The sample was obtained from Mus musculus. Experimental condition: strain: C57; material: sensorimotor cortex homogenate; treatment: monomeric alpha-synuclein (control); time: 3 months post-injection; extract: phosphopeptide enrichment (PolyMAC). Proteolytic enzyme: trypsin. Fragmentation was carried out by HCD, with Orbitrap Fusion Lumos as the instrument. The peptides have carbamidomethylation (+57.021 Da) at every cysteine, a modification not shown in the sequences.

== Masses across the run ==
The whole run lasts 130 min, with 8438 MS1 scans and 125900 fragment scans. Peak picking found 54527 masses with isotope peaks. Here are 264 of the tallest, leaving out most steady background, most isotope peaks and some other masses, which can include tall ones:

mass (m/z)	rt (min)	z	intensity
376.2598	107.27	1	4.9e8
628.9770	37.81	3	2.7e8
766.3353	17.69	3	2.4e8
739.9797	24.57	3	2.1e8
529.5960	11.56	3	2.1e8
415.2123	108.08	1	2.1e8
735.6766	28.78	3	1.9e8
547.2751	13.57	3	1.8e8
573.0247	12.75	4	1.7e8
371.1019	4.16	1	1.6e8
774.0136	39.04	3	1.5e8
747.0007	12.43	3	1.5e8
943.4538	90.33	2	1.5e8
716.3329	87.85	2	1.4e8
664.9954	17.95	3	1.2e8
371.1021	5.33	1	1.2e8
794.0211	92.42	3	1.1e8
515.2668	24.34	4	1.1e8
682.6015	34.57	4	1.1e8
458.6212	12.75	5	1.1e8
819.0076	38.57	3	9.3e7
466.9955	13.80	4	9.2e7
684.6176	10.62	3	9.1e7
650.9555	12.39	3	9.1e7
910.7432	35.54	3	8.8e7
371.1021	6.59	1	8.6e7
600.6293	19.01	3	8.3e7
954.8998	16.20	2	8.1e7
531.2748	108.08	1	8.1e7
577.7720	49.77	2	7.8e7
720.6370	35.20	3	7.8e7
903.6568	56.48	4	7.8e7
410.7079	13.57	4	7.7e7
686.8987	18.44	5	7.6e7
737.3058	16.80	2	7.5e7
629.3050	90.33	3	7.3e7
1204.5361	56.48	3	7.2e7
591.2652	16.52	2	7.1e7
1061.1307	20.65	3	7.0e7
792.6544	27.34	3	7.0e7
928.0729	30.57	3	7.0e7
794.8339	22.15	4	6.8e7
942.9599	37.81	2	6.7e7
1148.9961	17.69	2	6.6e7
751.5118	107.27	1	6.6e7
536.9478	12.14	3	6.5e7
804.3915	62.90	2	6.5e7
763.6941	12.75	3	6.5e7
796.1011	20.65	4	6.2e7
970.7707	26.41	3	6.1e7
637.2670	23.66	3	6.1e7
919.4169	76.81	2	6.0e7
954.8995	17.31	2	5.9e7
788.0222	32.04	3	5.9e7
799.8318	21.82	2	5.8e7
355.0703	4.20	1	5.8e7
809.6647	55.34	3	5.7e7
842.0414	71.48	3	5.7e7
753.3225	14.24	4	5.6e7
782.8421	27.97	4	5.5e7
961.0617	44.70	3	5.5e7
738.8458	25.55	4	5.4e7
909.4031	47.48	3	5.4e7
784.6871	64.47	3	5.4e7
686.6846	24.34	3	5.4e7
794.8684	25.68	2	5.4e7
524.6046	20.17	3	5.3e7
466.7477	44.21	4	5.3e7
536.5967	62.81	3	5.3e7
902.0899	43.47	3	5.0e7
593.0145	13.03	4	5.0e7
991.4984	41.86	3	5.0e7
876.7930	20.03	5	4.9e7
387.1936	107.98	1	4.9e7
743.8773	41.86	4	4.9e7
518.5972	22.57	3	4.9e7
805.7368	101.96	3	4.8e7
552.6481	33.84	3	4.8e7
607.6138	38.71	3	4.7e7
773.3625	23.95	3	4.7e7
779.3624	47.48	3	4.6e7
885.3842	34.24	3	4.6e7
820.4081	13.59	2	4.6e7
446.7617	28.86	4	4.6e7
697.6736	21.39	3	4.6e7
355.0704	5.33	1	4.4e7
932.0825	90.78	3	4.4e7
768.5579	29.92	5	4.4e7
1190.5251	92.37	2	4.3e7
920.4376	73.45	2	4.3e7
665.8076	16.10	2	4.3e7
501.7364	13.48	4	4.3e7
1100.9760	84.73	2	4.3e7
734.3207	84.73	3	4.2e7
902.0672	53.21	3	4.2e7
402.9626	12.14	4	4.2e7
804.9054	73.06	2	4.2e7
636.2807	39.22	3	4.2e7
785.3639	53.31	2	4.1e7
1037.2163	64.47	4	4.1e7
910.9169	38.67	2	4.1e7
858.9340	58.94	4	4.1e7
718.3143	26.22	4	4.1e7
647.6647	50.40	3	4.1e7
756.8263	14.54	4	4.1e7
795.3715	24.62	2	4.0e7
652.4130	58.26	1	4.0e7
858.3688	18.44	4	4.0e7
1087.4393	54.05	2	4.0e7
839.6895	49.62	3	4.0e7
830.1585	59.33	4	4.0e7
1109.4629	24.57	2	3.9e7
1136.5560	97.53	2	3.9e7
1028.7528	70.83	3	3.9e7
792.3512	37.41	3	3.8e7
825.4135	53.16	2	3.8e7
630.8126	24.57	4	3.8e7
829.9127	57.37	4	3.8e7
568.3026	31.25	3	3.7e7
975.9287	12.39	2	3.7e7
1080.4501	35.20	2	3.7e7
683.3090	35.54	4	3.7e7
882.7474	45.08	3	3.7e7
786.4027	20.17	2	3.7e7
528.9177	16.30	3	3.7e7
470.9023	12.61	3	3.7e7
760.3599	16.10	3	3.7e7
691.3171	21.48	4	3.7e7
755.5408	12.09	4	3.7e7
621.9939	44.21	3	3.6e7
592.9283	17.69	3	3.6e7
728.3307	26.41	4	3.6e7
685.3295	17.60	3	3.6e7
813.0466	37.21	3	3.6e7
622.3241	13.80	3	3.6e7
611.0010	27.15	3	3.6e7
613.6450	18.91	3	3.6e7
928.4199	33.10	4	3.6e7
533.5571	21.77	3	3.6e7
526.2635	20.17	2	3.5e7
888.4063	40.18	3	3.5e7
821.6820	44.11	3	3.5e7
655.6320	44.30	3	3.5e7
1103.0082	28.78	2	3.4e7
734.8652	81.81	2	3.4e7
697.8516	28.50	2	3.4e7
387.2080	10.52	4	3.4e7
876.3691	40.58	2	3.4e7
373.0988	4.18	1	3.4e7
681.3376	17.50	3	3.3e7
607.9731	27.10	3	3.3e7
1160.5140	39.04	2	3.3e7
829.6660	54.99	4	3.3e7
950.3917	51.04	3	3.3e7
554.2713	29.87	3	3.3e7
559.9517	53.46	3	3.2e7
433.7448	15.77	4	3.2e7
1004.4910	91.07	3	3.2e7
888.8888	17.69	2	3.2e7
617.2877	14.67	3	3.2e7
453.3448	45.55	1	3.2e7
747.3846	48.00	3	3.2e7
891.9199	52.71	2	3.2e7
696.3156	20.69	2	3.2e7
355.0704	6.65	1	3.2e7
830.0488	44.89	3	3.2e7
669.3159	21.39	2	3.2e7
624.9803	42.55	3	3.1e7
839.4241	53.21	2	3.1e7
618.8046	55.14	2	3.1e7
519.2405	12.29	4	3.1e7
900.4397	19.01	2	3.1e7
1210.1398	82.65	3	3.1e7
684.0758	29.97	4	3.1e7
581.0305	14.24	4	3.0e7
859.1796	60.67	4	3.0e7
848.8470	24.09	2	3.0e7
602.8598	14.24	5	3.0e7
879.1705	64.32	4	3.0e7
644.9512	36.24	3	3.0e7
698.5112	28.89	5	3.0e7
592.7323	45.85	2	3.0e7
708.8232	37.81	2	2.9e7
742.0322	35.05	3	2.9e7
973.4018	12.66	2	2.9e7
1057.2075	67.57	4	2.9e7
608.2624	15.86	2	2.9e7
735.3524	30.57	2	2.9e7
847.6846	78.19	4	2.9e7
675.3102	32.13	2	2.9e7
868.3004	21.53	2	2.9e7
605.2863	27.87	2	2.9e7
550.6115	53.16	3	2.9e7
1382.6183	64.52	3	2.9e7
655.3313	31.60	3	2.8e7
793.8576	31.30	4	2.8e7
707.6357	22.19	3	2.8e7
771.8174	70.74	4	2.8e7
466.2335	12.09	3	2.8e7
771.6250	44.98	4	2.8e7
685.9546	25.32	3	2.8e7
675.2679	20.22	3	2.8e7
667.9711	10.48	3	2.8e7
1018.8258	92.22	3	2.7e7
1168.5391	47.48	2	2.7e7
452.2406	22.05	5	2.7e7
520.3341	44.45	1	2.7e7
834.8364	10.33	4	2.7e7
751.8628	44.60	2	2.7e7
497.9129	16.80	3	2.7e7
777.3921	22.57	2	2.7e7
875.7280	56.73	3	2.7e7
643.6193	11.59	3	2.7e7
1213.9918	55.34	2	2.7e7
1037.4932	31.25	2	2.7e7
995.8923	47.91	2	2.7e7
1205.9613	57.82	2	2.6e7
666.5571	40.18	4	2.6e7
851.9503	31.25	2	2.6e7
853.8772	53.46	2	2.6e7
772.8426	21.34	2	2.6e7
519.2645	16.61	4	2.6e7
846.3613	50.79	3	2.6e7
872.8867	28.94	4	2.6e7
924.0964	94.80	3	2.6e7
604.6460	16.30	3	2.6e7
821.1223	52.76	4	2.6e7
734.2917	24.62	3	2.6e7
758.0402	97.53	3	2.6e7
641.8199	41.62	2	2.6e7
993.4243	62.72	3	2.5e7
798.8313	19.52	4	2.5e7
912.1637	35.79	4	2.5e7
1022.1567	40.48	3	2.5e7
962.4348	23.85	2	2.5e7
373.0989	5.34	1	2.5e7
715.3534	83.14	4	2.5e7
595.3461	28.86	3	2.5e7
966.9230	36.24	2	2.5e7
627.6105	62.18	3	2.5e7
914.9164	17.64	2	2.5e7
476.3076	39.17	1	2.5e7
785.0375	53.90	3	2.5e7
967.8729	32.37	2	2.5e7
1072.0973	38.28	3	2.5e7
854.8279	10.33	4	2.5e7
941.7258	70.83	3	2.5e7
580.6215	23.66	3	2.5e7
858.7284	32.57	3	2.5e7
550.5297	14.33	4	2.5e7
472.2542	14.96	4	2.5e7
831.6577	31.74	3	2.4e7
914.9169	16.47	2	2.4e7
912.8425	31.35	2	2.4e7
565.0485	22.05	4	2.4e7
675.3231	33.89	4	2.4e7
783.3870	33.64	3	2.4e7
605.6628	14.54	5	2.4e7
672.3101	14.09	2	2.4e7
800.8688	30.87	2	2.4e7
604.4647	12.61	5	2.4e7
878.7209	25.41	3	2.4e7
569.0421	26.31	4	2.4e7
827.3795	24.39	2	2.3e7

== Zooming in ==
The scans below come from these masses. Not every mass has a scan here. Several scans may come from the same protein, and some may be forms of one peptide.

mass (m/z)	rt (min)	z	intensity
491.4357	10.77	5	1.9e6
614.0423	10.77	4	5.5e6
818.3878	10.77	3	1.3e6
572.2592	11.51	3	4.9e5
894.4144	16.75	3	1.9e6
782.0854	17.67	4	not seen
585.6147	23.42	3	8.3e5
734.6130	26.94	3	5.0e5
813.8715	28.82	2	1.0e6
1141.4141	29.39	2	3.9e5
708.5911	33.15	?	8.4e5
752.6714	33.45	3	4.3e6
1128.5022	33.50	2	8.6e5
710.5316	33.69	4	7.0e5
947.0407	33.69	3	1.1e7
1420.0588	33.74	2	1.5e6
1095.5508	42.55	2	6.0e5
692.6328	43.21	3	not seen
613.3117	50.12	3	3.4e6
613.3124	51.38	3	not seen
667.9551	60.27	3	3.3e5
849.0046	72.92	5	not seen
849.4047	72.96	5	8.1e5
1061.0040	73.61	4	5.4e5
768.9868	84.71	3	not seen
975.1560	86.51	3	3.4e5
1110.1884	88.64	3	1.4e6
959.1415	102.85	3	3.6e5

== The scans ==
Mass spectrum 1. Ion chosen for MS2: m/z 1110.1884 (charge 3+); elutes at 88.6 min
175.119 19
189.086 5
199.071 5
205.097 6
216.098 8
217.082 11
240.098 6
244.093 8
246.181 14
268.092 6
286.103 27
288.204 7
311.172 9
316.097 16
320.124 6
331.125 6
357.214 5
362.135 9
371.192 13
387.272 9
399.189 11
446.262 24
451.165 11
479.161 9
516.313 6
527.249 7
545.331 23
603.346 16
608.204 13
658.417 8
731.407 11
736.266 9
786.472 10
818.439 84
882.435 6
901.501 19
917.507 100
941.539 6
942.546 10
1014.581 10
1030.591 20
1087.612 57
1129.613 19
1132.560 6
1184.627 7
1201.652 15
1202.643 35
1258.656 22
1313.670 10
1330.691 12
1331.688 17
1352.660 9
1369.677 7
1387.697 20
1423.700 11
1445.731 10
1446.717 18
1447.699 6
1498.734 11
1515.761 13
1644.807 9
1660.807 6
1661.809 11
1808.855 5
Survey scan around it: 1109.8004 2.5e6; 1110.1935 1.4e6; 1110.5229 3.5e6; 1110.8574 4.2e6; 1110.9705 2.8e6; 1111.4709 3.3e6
Assignment: SES[Phospho]LQQNLLHGYAFSQDENGIVSQSEVIR
Estimated confidence: fairly high, 85%
Could also be: S[Phospho]ESLQQNLLHGYAFSQDENGIVSQSEVIR [very low, 10%]
Labelled peaks for the leading candidate:
ion	m/z
y1	175.119
y2	288.204
y3	387.272
y4	516.313
y5	603.346
y6	731.407
y7	818.439
y8	917.507
y9	1030.591
y10	1087.612
y11	1201.652
y12	1330.691
y13	1445.731
y15	1660.807
y24^2+	1352.660
b2	217.082
y11-17	1184.627
y12-17	1313.670
b2-18	199.071
b3-98	286.103
b4-98	399.189
b4-18	479.161
b5-98	527.249
b5-17	608.204
b6-17	736.266
b8-98	882.435
b10-98	1132.560
b13-98	1423.700
a2	189.086
int SQ	216.098
int QD	244.093
int SQD	331.125
int GIVS	357.214
y12 isotope	1331.688
y15 isotope	1661.809

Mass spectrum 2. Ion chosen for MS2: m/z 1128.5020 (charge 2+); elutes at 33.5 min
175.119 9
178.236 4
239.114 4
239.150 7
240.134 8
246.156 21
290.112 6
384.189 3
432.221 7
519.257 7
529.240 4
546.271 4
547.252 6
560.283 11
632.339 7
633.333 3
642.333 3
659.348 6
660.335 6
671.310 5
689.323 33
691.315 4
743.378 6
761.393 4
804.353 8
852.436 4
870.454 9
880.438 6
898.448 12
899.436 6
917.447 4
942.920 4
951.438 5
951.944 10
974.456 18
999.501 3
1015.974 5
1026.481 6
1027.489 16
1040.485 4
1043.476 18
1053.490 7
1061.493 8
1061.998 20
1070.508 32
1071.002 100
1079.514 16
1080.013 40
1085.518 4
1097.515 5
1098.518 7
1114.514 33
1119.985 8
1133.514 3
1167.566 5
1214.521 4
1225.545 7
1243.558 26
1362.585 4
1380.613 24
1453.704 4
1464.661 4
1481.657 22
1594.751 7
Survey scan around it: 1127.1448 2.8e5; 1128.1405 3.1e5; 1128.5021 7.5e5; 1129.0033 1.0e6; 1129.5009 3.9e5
Assignment: QKGSYLTHEAS[Phospho]GLDEQGEAR
Estimated confidence: high, 99%
Labelled peaks:
ion	m/z
y1	175.119
y2	246.156
y4	432.221
y5	560.283
y6	689.323
y7	804.353
y8	917.447
y9	974.456
y6-18	671.310
y8-18	899.436
y10-98	1043.476
y11-98	1114.514
y12-98	1243.558
y13-98	1380.613
y14-98	1481.657
y15-98	1594.751
y18-98^2+	951.438
b2-18	239.150
b2-17	240.134
b4-17	384.189
b5-18	546.271
b5-17	547.252
b6-18	659.348
b6-17	660.335
b7-17	761.393
b8-17	898.448
b9-18	1026.481
b9-17	1027.489
b10-17	1098.518
precursor-98^2+	1079.514
precursor-17^2+	1119.985
int TH	239.114
y18-98^2+ isotope	951.944
precursor-98^2+ isotope	1080.013

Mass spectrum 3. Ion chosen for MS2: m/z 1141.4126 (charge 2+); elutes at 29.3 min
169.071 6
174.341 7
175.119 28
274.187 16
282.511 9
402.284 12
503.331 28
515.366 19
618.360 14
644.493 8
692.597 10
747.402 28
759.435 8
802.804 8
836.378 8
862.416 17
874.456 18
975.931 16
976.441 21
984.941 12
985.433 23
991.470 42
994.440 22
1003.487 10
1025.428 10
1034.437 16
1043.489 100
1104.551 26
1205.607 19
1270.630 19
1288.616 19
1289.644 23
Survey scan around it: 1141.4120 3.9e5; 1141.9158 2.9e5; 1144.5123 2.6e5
Assignment: GS[Phospho]TES[Phospho]CNT[Phospho]TTEDEDLKVR
Estimated confidence: very low, 30%
Could also be: GST[Phospho]ES[Phospho]CNT[Phospho]TTEDEDLKVR [very low, 20%]; GS[Phospho]T[Phospho]ES[Phospho]CNTTTEDEDLKVR [very low, 20%]; GS[Phospho]T[Phospho]ESCNT[Phospho]TTEDEDLKVR [very low, 15%]; something else [very low, 15%]
Labelled peaks for the leading candidate:
ion	m/z
y1	175.119
y2	274.187
y3	402.284
y4	515.366
y6	759.435
y7	874.456
y9	1104.551
y10	1205.607

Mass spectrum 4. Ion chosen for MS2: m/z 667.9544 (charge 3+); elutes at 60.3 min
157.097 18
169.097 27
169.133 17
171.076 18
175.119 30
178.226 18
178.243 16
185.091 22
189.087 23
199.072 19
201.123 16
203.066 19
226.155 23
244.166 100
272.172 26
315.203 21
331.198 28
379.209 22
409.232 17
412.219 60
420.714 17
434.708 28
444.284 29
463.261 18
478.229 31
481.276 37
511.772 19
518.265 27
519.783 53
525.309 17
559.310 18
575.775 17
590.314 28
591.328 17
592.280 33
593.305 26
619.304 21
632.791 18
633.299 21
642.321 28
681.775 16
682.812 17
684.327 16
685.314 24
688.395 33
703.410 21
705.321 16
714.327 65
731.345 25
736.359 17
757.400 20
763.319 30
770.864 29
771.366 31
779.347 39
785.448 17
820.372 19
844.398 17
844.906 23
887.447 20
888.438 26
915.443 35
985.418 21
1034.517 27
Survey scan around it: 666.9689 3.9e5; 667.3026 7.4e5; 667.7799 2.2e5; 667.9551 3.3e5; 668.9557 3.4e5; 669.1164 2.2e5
Assignment: ESFLYRSDS[Phospho]DYDLSPK
Estimated confidence: low, 55%
Could also be: ESFLYRS[Phospho]DSDYDLSPK [low, 45%]
Labelled peaks for the leading candidate:
ion	m/z
y2	244.166
y3	331.198
y4	444.284
y5	559.310
y11^2+	681.775
y12^2+	763.319
y2-18	226.155
y3-18^2+	157.097
y7-17	820.372
y11-98^2+	632.791
y12-98^2+	714.327
y13-98^2+	770.864
y14-98^2+	844.398
b2-18	199.072
a2	189.087
y13-98^2+ isotope	771.366
y14-98^2+ isotope	844.906

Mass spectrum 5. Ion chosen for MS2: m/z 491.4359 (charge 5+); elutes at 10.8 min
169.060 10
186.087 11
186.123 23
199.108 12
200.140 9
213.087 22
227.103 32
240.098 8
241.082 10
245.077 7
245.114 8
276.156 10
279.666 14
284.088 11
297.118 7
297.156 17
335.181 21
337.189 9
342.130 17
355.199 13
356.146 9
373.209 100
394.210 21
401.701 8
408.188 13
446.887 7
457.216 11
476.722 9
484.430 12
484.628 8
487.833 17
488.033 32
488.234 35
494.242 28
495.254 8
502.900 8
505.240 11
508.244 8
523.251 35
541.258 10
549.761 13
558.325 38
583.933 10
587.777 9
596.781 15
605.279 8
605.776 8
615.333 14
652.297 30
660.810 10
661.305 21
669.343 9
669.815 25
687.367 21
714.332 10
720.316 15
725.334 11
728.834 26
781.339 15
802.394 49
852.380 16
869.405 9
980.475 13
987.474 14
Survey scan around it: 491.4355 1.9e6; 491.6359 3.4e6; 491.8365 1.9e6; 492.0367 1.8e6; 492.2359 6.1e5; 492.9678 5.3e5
Assignment: QGKPEEEAKPDEQGQDEGKPEK
Estimated confidence: high, 99%
Labelled peaks:
ion	m/z
y2	276.156
y3	373.209
y5	558.325
y5^2+	279.666
y6	687.367
y7	802.394
y7^2+	401.701
y9	987.474
y9^2+	494.242
y13^2+	728.834
b2	186.087
b8	869.405
b12^2+	669.815
y3-18	355.199
y6-18^2+	335.181
y8-17^2+	457.216
y10-17^2+	549.761
y13-17^2+	720.316
b2-17	169.060
b3-17	297.156
b4-17	394.210
b5-17	523.251
b6-17	652.297
b7-17	781.339
b8-17	852.380
b9-17	980.475
b11-17^2+	596.781
b12-18^2+	660.810
b12-17^2+	661.305
b13-17^2+	725.334
precursor-18^5+	487.833
precursor-17^5+	488.033
int GK	186.123
int PE-28	199.108
int AK	200.140
int PD	213.087
int PE	227.103
int DE	245.077
int PDE	342.130
int PEE	356.146
precursor-17^5+ isotope	488.234

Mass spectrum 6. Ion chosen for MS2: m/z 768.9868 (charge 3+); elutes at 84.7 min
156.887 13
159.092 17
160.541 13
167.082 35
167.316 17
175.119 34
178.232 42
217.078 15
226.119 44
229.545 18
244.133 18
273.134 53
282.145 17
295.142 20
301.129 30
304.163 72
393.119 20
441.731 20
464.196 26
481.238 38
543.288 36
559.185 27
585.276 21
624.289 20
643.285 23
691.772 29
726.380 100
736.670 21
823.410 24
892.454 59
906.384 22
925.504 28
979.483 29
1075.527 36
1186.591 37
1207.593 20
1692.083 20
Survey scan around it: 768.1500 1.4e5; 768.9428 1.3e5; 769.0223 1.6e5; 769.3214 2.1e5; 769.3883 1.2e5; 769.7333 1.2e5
Assignment: NWYQSMIPQS[Phospho]PS[Phospho]PPLDER
Estimated confidence: fairly high, 85%
Could also be: something else [very low, 15%]
Labelled peaks:
ion	m/z
y1	175.119
y2	304.163
y6	726.380
y11^2+	691.772
b2	301.129
b3	464.196
y8-98	892.454
b7-17	906.384
a2	273.134
int PQS[Phospho]	393.119
W immonium	159.092

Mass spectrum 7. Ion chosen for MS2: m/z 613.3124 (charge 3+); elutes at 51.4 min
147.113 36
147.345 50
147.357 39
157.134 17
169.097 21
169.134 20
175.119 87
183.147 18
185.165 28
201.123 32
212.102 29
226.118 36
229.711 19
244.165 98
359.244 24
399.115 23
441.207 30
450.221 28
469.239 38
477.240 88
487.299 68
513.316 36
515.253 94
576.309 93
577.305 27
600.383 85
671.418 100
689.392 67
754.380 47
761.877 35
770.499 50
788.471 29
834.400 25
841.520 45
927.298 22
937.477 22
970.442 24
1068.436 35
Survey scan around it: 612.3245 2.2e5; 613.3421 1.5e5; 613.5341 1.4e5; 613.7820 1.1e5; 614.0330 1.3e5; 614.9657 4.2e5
Assignment: LRTDS[Phospho]QSEAVAIQAIR
Estimated confidence: low, 45%
Could also be: LRTDSQS[Phospho]EAVAIQAIR [very low, 30%]; LRT[Phospho]DSQSEAVAIQAIR [very low, 15%]
Labelled peaks for the leading candidate:
ion	m/z
y1	175.119
y3	359.244
y4	487.299
y5	600.383
y6	671.418
y7	770.499
y8	841.520
b9	1068.436
b4-17	469.239
b8-98^2+	450.221
Another precursor seems to contribute: LDKSQIHDIVLVGGSTR/3 at m/z 613.34, with y5 477.240, y6 576.309, y7 689.392, b8 937.477

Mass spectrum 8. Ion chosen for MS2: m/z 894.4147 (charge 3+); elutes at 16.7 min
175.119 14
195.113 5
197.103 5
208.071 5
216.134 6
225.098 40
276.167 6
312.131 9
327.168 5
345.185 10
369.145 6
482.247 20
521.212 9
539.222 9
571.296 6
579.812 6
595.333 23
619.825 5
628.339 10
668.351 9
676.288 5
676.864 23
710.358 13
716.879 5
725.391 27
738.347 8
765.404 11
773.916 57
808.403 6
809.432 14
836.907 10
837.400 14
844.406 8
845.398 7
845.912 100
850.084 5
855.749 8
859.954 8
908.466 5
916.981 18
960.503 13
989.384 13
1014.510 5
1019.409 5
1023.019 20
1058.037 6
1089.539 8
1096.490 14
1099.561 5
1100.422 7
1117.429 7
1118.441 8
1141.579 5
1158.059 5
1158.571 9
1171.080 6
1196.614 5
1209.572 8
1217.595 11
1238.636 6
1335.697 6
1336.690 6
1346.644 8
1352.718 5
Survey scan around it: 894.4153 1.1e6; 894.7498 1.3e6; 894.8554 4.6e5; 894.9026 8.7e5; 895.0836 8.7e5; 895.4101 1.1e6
Assignment: SHSGTS[Phospho]PDNTAPPPPPPRPQPSHSR
Estimated confidence: medium, 80%
Could also be: SHSGT[Phospho]SPDNTAPPPPPPRPQPSHSR [very low, 15%]
Labelled peaks for the leading candidate:
ion	m/z
y1	175.119
y7	808.403
y10^2+	579.812
y11^2+	628.339
y12	1352.718
y12^2+	676.864
y13^2+	725.391
y14^2+	773.916
y15^2+	809.432
y16^2+	859.954
y17^2+	916.981
y19^2+	1023.019
b2	225.098
b3	312.131
y10-17	1141.579
y10-17^2+	571.296
y11-17	1238.636
y11-17^2+	619.825
y12-17	1335.697
y12-17^2+	668.351
y13-17^2+	716.879
y14-17^2+	765.404
y17-17^2+	908.466
y19-17^2+	1014.510
b6-98	539.222
a2	197.103
int PP	195.113
y12-17 isotope	1336.690

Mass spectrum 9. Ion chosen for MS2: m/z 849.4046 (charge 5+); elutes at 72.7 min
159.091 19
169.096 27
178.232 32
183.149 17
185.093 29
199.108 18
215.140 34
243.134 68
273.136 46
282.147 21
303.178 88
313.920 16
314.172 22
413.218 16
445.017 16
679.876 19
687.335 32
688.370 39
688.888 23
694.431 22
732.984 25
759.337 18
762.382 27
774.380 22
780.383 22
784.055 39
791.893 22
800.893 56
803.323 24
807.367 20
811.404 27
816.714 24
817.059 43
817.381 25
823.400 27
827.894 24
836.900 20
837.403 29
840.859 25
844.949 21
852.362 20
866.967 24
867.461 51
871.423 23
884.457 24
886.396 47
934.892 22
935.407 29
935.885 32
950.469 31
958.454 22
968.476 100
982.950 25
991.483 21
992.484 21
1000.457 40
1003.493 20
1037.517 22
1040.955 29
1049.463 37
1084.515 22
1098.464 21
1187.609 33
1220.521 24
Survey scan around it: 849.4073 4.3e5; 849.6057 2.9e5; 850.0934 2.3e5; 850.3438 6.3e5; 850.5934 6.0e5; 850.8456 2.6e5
Assignment: LEAPPSPSLGSGLGSKPLPPYPTEPSS[Phospho]PERS[Phospho]PPSPATDQR selected as M+2
Estimated confidence: low, 60%
Could also be: LEAPPSPSLGSGLGSKPLPPYPTEPS[Phospho]SPERS[Phospho]PPSPATDQR selected as M+2 [very low, 20%]; something else [very low, 20%]
Labelled peaks for the leading candidate:
ion	m/z
y2	303.178
y6	687.335
y7	774.380
y8	871.423
y9	968.476
y13^2+	759.337
y16^2+	934.892
y19^2+	1098.464
b2	243.134
b3	314.172
b18^2+	844.949
y9-18	950.469
y10-98	1037.517
y19-98^2+	1049.463
a2	215.140
int PPS	282.147

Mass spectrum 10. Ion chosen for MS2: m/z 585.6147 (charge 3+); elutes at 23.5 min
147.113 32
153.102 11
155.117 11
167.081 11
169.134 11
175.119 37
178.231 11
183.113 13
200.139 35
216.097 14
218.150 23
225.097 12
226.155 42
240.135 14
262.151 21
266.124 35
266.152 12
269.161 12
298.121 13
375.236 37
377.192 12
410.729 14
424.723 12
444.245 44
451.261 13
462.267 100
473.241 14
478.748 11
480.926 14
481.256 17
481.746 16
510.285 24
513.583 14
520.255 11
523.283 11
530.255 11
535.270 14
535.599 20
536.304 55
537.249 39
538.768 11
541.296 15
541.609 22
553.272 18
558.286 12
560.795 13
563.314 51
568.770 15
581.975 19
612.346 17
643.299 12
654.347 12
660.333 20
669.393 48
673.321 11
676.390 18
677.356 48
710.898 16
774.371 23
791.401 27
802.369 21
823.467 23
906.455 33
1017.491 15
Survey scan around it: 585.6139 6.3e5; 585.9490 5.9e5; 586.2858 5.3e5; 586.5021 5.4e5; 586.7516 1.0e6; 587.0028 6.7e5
Assignment: KLMHS[Phospho]SSLNNTSISR
Estimated confidence: very low, 35%
Could also be: KLMHSSS[Phospho]LNNTSISR [very low, 30%]; KLMHSS[Phospho]SLNNTSISR [very low, 30%]
Labelled peaks for the leading candidate:
ion	m/z
y1	175.119
y2	262.151
y3	375.236
y4	462.267
y5	563.314
y6	677.356
y7	791.401
b4	510.285
y6-17	660.333
y7-17	774.371
b7-98^2+	377.192

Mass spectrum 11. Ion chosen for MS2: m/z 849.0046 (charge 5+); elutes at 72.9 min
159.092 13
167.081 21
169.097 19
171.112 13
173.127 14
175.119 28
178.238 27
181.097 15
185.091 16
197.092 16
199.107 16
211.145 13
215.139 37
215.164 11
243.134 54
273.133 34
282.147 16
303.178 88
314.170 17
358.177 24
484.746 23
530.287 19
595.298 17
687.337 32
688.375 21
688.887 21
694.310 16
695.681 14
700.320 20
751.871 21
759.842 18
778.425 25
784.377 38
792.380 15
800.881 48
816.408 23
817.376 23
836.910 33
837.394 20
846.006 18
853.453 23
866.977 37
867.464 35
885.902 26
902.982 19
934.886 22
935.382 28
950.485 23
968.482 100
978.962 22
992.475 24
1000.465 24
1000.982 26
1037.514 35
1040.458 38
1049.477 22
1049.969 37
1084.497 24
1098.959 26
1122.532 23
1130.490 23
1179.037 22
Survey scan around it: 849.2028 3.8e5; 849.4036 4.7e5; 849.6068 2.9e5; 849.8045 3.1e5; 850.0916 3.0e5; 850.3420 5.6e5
Assignment: LEAPPSPSLGSGLGSKPLPPYPTEPSS[Phospho]PERS[Phospho]PPSPATDQR
Estimated confidence: low, 50%
Could also be: LEAPPSPSLGSGLGSKPLPPYPTEPS[Phospho]SPERS[Phospho]PPSPATDQR [very low, 15%]; LEAPPSPSLGSGLGSKPLPPYPTEPS[Phospho]S[Phospho]PERSPPSPATDQR [very low, 15%]; something else [very low, 20%]
Labelled peaks for the leading candidate:
ion	m/z
y1	175.119
y2	303.178
y6	687.337
y9	968.482
y9^2+	484.746
y16^2+	934.886
b2	243.134
b3	314.170
y10-98	1037.514
y16-98^2+	885.902
y19-98^2+	1049.477
a2	215.139
int PPS	282.147
int PPY	358.177
y16^2+ isotope	935.382
y19-98^2+ isotope	1049.969

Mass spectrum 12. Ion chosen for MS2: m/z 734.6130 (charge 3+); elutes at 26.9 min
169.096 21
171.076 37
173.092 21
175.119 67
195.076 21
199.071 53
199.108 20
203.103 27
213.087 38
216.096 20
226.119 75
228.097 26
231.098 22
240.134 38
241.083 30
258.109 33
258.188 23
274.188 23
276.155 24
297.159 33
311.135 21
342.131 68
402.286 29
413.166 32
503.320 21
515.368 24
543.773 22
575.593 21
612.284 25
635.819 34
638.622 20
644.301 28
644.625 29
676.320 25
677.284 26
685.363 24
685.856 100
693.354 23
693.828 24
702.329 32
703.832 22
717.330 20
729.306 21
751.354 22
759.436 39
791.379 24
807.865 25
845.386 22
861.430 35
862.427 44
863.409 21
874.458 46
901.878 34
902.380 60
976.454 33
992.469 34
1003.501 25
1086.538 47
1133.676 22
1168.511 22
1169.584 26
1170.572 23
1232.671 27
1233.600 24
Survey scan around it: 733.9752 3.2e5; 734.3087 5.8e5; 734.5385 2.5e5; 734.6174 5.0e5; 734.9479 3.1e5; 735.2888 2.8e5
Assignment: GSTES[Phospho]CNTTT[Phospho]EDEDLKVR
Estimated confidence: very low, 30%
Could also be: GS[Phospho]TESCNTTT[Phospho]EDEDLKVR [very low, 20%]; GST[Phospho]ESCNTTT[Phospho]EDEDLKVR [very low, 15%]; GSTESCNT[Phospho]TT[Phospho]EDEDLKVR [very low, 5%]; something else [very low, 30%]
Labelled peaks for the leading candidate:
ion	m/z
y1	175.119
y2	274.188
y3	402.286
y4	515.368
y4^2+	258.188
y6	759.436
y7	874.458
y8	1003.501
y9-98	1086.538
y9-98^2+	543.773
b3-18	228.097

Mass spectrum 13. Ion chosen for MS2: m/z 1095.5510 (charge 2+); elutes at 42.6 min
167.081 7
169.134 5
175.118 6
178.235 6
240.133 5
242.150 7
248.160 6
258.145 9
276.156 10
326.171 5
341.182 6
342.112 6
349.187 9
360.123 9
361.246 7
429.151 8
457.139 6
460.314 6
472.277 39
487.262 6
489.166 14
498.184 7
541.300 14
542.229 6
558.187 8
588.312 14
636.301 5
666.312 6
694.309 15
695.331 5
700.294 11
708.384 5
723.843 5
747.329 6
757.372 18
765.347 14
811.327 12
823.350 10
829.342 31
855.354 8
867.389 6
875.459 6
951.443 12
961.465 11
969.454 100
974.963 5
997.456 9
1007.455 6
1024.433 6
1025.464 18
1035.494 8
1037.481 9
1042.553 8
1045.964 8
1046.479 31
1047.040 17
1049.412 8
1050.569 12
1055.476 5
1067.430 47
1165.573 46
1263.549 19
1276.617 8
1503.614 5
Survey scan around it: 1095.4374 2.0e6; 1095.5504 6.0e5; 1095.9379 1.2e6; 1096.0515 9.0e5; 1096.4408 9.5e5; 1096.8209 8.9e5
Assignment: IAGTPGTGGRLS[Phospho]PENNQVLTK
Estimated confidence: medium, 80%
Could also be: IAGTPGT[Phospho]GGRLSPENNQVLTK [very low, 5%]; something else [very low, 15%]
Labelled peaks for the leading candidate:
ion	m/z
y2	248.160
y3	361.246
y4	460.314
y9	1042.553
y18^2+	974.963
b3	242.150
y17-98^2+	875.459
b12-98	1050.569

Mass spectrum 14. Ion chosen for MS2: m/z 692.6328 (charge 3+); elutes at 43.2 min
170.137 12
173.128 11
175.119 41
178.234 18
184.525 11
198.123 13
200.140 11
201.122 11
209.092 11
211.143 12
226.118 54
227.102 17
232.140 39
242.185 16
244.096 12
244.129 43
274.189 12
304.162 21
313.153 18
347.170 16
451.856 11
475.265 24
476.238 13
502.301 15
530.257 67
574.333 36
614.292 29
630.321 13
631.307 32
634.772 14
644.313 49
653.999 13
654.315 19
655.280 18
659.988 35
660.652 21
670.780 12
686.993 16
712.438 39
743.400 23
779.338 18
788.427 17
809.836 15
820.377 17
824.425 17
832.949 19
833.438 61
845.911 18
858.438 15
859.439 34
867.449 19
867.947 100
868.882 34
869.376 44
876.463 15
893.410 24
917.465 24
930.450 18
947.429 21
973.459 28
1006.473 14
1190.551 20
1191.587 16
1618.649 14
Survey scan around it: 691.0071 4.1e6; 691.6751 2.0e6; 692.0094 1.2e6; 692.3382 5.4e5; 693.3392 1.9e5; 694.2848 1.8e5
Assignment: LKFS[Phospho]DDEDEEDVVKDGR
Estimated confidence: high, 99%
Labelled peaks:
ion	m/z
y1	175.119
y2	232.140
y3	347.170
y4	475.265
y5	574.333
y7	788.427
y8	917.465
b2	242.185
y15-98^2+	868.882
y15-98^2+ isotope	869.376

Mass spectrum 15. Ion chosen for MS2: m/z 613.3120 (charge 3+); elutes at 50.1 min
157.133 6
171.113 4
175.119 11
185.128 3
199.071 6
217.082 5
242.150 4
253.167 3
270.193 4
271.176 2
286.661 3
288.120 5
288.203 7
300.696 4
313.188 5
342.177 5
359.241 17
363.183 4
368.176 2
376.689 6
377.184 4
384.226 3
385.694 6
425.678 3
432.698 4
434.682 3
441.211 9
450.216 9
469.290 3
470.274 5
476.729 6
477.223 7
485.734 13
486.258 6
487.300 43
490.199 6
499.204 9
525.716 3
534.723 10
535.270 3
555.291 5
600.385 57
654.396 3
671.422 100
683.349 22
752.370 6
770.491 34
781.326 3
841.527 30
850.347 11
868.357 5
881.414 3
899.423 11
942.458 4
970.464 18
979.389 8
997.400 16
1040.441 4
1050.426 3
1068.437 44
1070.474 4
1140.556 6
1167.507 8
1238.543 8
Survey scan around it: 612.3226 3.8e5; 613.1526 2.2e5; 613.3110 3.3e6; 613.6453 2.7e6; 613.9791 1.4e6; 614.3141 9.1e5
Assignment: LRTDS[Phospho]QSEAVAIQAIR
Estimated confidence: low, 60%
Could also be: LRT[Phospho]DSQSEAVAIQAIR [low, 40%]
Labelled peaks for the leading candidate:
ion	m/z
y1	175.119
y2	288.203
y3	359.241
y4	487.300
y5	600.385
y5^2+	300.696
y6	671.422
y7	770.491
y8	841.527
b2	270.193
b6	781.326
b7	868.357
b7^2+	434.682
b8	997.400
b8^2+	499.204
b9	1068.437
b9^2+	534.723
b10	1167.507
b11	1238.543
y2-17	271.176
y4-18	469.290
y4-17	470.274
y6-17	654.396
b2-17	253.167
b5-98	555.291
b6-98	683.349
b6-98^2+	342.177
b7-18	850.347
b7-98^2+	385.694
b7-18^2+	425.678
b8-98	899.423
b8-18	979.389
b8-98^2+	450.216
b8-18^2+	490.199
b9-98	970.464
b9-18	1050.426
b9-98^2+	485.734
b9-18^2+	525.716
b10-98^2+	535.270
a9	1040.441
int AI-28	157.133
int AV	171.113
int AI	185.128
int TD-18	199.071
int TD	217.082
int IQ	242.150
int SEA	288.120
int AIQ	313.188
int AIQA	384.226

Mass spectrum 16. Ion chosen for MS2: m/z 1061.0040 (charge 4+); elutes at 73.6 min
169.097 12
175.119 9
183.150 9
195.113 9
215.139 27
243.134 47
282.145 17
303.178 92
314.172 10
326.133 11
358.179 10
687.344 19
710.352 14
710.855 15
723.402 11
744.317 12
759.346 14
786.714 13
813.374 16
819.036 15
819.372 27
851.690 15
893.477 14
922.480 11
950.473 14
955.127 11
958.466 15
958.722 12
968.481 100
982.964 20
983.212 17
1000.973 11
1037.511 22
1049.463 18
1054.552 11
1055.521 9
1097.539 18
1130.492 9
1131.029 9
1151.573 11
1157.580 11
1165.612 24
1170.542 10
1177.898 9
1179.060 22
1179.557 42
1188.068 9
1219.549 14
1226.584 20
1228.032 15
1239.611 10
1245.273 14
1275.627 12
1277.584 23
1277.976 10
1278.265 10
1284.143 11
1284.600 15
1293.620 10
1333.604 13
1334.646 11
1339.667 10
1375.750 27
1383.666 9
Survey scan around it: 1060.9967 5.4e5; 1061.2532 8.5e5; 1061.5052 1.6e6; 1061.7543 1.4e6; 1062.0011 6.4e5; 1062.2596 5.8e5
Assignment: LEAPPSPSLGSGLGSKPLPPYPTEPSS[Phospho]PERS[Phospho]PPSPATDQR
Estimated confidence: very low, 35%
Could also be: LEAPPSPSLGSGLGSKPLPPYPT[Phospho]EPSSPERS[Phospho]PPSPATDQR [very low, 15%]; LEAPPSPSLGSGLGSKPLPPYPTEPS[Phospho]SPERS[Phospho]PPSPATDQR [very low, 10%]; LEAPPS[Phospho]PSLGSGLGSKPLPPYPTEPSSPERS[Phospho]PPSPATDQR [very low, 10%]; something else [very low, 30%]
Labelled peaks for the leading candidate:
ion	m/z
y1	175.119
y2	303.178
y6	687.344
y9	968.481
y13^2+	759.346
y22^3+	851.690
y36^3+	1277.584
b2	243.134
b3	314.172
b19^2+	893.477
y9-18	950.473
y10-98	1037.511
y13-98^2+	710.352
y19-98^2+	1049.463
y22-98^2+	1228.032
y23-98^2+	1284.600
a2	215.139
int AP	169.097
int PP	195.113
int PPS	282.145
int PPY	358.179
y13-98^2+ isotope	710.855

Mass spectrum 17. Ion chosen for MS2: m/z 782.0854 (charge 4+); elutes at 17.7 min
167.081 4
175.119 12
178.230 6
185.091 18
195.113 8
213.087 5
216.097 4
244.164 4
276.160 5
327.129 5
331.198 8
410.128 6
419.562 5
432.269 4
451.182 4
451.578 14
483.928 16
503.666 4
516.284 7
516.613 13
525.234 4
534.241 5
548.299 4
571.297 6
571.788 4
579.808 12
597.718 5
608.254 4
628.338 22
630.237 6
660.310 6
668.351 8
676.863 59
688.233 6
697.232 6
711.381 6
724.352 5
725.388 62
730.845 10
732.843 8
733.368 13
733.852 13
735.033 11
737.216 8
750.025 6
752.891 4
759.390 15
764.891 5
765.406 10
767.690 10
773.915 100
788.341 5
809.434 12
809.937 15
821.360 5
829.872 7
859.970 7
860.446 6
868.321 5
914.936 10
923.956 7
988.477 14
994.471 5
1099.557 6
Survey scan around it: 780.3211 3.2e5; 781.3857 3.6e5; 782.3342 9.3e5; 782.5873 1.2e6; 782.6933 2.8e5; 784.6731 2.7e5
Assignment: QRS[Phospho]HS[Phospho]GTS[Phospho]PDNTAPPPPPPRPQPSHSR
Estimated confidence: very low, 30%
Could also be: QRS[Phospho]HSGT[Phospho]S[Phospho]PDNTAPPPPPPRPQPSHSR [very low, 20%]; QRSHS[Phospho]GT[Phospho]S[Phospho]PDNTAPPPPPPRPQPSHSR [very low, 15%]; QRS[Phospho]HSGTS[Phospho]PDNT[Phospho]APPPPPPRPQPSHSR [very low, 5%]; something else [very low, 30%]
Labelled peaks for the leading candidate:
ion	m/z
y1	175.119
y10^2+	579.808
y11^2+	628.338
y12^2+	676.863
y12^3+	451.578
y13^2+	725.388
y13^3+	483.928
y14^2+	773.915
y14^3+	516.284
y15^2+	809.434
y10-17^2+	571.297
y12-17^2+	668.351
y14-17^2+	765.406
int PS-18	167.081
int PS	185.091
int PP	195.113
int PD	213.087
int NT	216.097
int PDN	327.129
y15^2+ isotope	809.937

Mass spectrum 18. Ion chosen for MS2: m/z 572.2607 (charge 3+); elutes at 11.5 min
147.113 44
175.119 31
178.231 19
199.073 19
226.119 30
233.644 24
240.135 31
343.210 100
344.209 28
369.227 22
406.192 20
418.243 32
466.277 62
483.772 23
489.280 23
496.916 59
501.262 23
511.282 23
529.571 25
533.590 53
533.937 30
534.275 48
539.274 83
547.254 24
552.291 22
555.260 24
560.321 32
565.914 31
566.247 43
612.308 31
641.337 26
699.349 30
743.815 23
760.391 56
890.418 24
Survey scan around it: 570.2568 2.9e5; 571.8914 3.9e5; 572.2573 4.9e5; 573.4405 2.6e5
Assignment: QHS[Phospho]AEDKEDKPPPR selected as M+1
Estimated confidence: low, 60%
Could also be: something else [low, 40%]
Labelled peaks:
ion	m/z
y1	175.119
y3	369.227
y4	466.277
y4^2+	233.644
y8^2+	483.772
y11^2+	641.337
precursor-98^3+	539.274
precursor-18^3+	565.914
precursor-17^3+	566.247

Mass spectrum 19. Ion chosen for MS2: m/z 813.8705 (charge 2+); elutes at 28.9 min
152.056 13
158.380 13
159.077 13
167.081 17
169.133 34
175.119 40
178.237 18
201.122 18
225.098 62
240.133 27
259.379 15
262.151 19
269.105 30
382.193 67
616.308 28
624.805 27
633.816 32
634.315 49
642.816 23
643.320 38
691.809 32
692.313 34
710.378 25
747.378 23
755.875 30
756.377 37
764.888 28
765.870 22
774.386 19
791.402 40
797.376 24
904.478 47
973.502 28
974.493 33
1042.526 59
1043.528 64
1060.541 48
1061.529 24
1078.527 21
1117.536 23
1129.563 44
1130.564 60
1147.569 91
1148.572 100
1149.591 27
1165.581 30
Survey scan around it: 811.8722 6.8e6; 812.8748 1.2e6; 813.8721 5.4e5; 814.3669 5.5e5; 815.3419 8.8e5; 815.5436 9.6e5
Assignment: LMHSSS[Phospho]LNNTSISR
Estimated confidence: medium, 75%
Could also be: LMHSS[Phospho]SLNNTSISR [very low, 20%]
Labelled peaks for the leading candidate:
ion	m/z
y1	175.119
y2	262.151
y7	791.402
y8	904.478
y12^2+	691.809
b3	382.193
y9-98	973.502
y10-98	1060.541
y11-98	1147.569
y12-98^2+	642.816
b12-98^2+	634.315
precursor-98^2+	764.888
y12^2+ isotope	692.313
y11-98 isotope	1148.572

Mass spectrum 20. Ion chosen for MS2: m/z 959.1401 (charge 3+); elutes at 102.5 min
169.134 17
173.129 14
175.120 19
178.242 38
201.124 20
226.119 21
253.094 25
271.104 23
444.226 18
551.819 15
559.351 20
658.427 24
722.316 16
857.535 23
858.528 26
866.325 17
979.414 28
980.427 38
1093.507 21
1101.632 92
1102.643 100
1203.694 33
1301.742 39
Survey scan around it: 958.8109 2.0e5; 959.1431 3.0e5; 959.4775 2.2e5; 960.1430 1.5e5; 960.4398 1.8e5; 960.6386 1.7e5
Assignment: NSS[Phospho]LPSEQHGDDLIVTPFAQVLASLR selected as M+1
Estimated confidence: very low, 30%
Could also be: NS[Phospho]SLPSEQHGDDLIVTPFAQVLASLR selected as M+1 [very low, 25%]; NSSLPS[Phospho]EQHGDDLIVTPFAQVLASLR selected as M+1 [very low, 25%]; NSSLPSEQHGDDLIVT[Phospho]PFAQVLASLR selected as M+1 [very low, 5%]
Labelled peaks for the leading candidate:
ion	m/z
y1	175.120
y5	559.351
y6	658.427
y8	857.535
y10	1101.632
y12	1301.742
b3-98	271.104
int PFAQ	444.226
y10 isotope	1102.643

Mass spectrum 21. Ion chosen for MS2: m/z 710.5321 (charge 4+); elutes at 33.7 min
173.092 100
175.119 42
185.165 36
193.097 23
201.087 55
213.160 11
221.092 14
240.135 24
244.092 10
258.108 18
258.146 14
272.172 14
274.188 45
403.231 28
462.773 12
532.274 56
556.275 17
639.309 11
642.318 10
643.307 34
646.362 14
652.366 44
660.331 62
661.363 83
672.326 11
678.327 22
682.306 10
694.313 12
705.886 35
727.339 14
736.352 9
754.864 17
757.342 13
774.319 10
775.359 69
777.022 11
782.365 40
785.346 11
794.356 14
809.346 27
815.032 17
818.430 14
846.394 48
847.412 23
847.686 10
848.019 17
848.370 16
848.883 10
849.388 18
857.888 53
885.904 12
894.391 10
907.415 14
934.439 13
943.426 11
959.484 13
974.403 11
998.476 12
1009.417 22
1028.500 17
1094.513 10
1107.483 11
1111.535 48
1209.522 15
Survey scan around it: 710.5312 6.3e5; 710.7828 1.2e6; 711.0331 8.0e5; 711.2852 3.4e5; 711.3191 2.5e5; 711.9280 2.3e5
Assignment: AEGYEKTDDVS[Phospho]EKT[Phospho]S[Phospho]LADQEEVR
Estimated confidence: fairly high, 90%
Labelled peaks:
ion	m/z
y1	175.119
y2	274.188
y3	403.231
y4	532.274
y5	660.331
y6	775.359
y7	846.394
y8	959.484
b2	201.087
b3	258.108
b8	894.391
b9	1009.417
y5-18	642.318
y5-17	643.307
y6-18	757.342
y9-98	1028.500
y10-98	1209.522
a2	173.092
int GY-28	193.097
int GY	221.092
int EK-18	240.135
int DQ	244.092
int EK	258.146

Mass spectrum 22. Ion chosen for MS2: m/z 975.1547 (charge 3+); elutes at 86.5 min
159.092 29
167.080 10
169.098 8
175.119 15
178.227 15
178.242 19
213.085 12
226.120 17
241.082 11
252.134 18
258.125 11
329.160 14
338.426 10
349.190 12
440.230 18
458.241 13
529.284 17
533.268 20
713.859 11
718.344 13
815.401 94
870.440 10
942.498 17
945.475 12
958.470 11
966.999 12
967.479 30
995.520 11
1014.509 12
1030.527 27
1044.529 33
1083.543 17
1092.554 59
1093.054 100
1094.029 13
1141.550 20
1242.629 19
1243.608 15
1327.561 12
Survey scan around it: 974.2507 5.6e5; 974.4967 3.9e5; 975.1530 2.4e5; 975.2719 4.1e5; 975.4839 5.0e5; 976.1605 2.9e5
Assignment: LSLWAAPPGPPLSGGLS[Phospho]PDSKPGGAPSSSR
Estimated confidence: medium, 80%
Could also be: LSLWAAPPGPPLS[Phospho]GGLSPDSKPGGAPSSSR [very low, 10%]
Labelled peaks for the leading candidate:
ion	m/z
y1	175.119
y3	349.190
y5	533.268
y8	718.344
y9	815.401
y11	1030.527
y13	1242.629
y24^2+	1141.550
y21-98^2+	966.999
y22-98^2+	995.520
y24-98^2+	1092.554
precursor-98^3+	942.498
int AP	169.098
int PD	213.085
int GAP	226.120
int PPG	252.134
int WA	258.125
int WAA	329.160
int SLWA	458.241
W immonium	159.092
y24-98^2+ isotope	1093.054

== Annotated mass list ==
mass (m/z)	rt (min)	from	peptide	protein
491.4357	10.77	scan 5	QGKPEEEAKPDEQGQDEGKPEK	Tceal3
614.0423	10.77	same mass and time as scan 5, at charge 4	QGKPEEEAKPDEQGQDEGKPEK	Tceal3
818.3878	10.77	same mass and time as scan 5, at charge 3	QGKPEEEAKPDEQGQDEGKPEK	Tceal3
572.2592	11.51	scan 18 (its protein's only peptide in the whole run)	QHS[Phospho]AEDKEDKPPPR selected as M+1 (uncertain)	Prrc2b, if the peptide is right (rests on one peptide)
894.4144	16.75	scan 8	SHSGTS[Phospho]PDNTAPPPPPPRPQPSHSR (site uncertain)	Reps1
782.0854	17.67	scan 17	QRS[Phospho]HS[Phospho]GTS[Phospho]PDNTAPPPPPPRPQPSHSR (only a guess)	Reps1, if the peptide is right
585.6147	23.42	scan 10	KLMHS[Phospho]SSLNNTSISR (site uncertain)	Pde4b
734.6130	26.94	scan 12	GSTES[Phospho]CNTTT[Phospho]EDEDLKVR (only a guess)	Camk2g, if the peptide is right
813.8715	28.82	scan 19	LMHSSS[Phospho]LNNTSISR (site uncertain)	Pde4b
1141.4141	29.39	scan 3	GS[Phospho]TES[Phospho]CNT[Phospho]TTEDEDLKVR (site uncertain)	Camk2g
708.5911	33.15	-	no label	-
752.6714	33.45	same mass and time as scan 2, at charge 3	QKGSYLTHEAS[Phospho]GLDEQGEAR	Cadm4
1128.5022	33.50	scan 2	QKGSYLTHEAS[Phospho]GLDEQGEAR	Cadm4
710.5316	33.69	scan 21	AEGYEKTDDVS[Phospho]EKT[Phospho]S[Phospho]LADQEEVR	Atp8a1
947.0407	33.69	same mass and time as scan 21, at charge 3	AEGYEKTDDVS[Phospho]EKT[Phospho]S[Phospho]LADQEEVR	Atp8a1
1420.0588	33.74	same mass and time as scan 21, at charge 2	AEGYEKTDDVS[Phospho]EKT[Phospho]S[Phospho]LADQEEVR	Atp8a1
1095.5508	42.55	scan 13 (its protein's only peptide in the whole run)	IAGTPGTGGRLS[Phospho]PENNQVLTK (site uncertain)	Taf12 (rests on one peptide)
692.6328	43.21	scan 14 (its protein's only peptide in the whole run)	LKFS[Phospho]DDEDEEDVVKDGR	Prrc2b (rests on one peptide)
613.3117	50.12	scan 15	LRTDS[Phospho]QSEAVAIQAIR (site uncertain)	Agap2
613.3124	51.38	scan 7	LRTDS[Phospho]QSEAVAIQAIR (site uncertain)	Agap2
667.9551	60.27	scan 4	ESFLYRSDS[Phospho]DYDLSPK (site uncertain)	Pde4b
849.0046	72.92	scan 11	LEAPPSPSLGSGLGSKPLPPYPTEPSS[Phospho]PERS[Phospho]PPSPATDQR (site uncertain)	Carmil2
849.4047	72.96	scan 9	LEAPPSPSLGSGLGSKPLPPYPTEPSS[Phospho]PERS[Phospho]PPSPATDQR selected as M+2 (uncertain)	Carmil2, if the peptide is right
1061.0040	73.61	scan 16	LEAPPSPSLGSGLGSKPLPPYPTEPSS[Phospho]PERS[Phospho]PPSPATDQR (only a guess)	Carmil2, if the peptide is right
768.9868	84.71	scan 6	NWYQSMIPQS[Phospho]PS[Phospho]PPLDER	Pde4b
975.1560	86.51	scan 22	LSLWAAPPGPPLSGGLS[Phospho]PDSKPGGAPSSSR (site uncertain)	Agap2
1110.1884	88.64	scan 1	SES[Phospho]LQQNLLHGYAFSQDENGIVSQSEVIR (site uncertain)	Atp8a1
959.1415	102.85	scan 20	NSS[Phospho]LPSEQHGDDLIVTPFAQVLASLR selected as M+1 (site uncertain)	Pde4b

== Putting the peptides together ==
- Scans 1 and 21: 2 peptides of Phospholipid-transporting ATPase IA (Atp8a1, P70704). These scans cover residues 15-37 and 1124-1152 of its 1164 residues.
- Scans 4, 6, 10, 19 and 20: 5 peptides of Phosphodiesterase (Pde4b, B1AWC9). These scans cover residues 132-147, 152-177, 313-327 and 650-667 of its 736 residues.
- Scans 7, 15 and 22: 2 peptides of Arf-GAP with GTPase, ANK repeat and PH domain-containing protein 2 (Agap2, Q3UHD9). These scans cover residues 112-141 and 917-932 of its 1186 residues.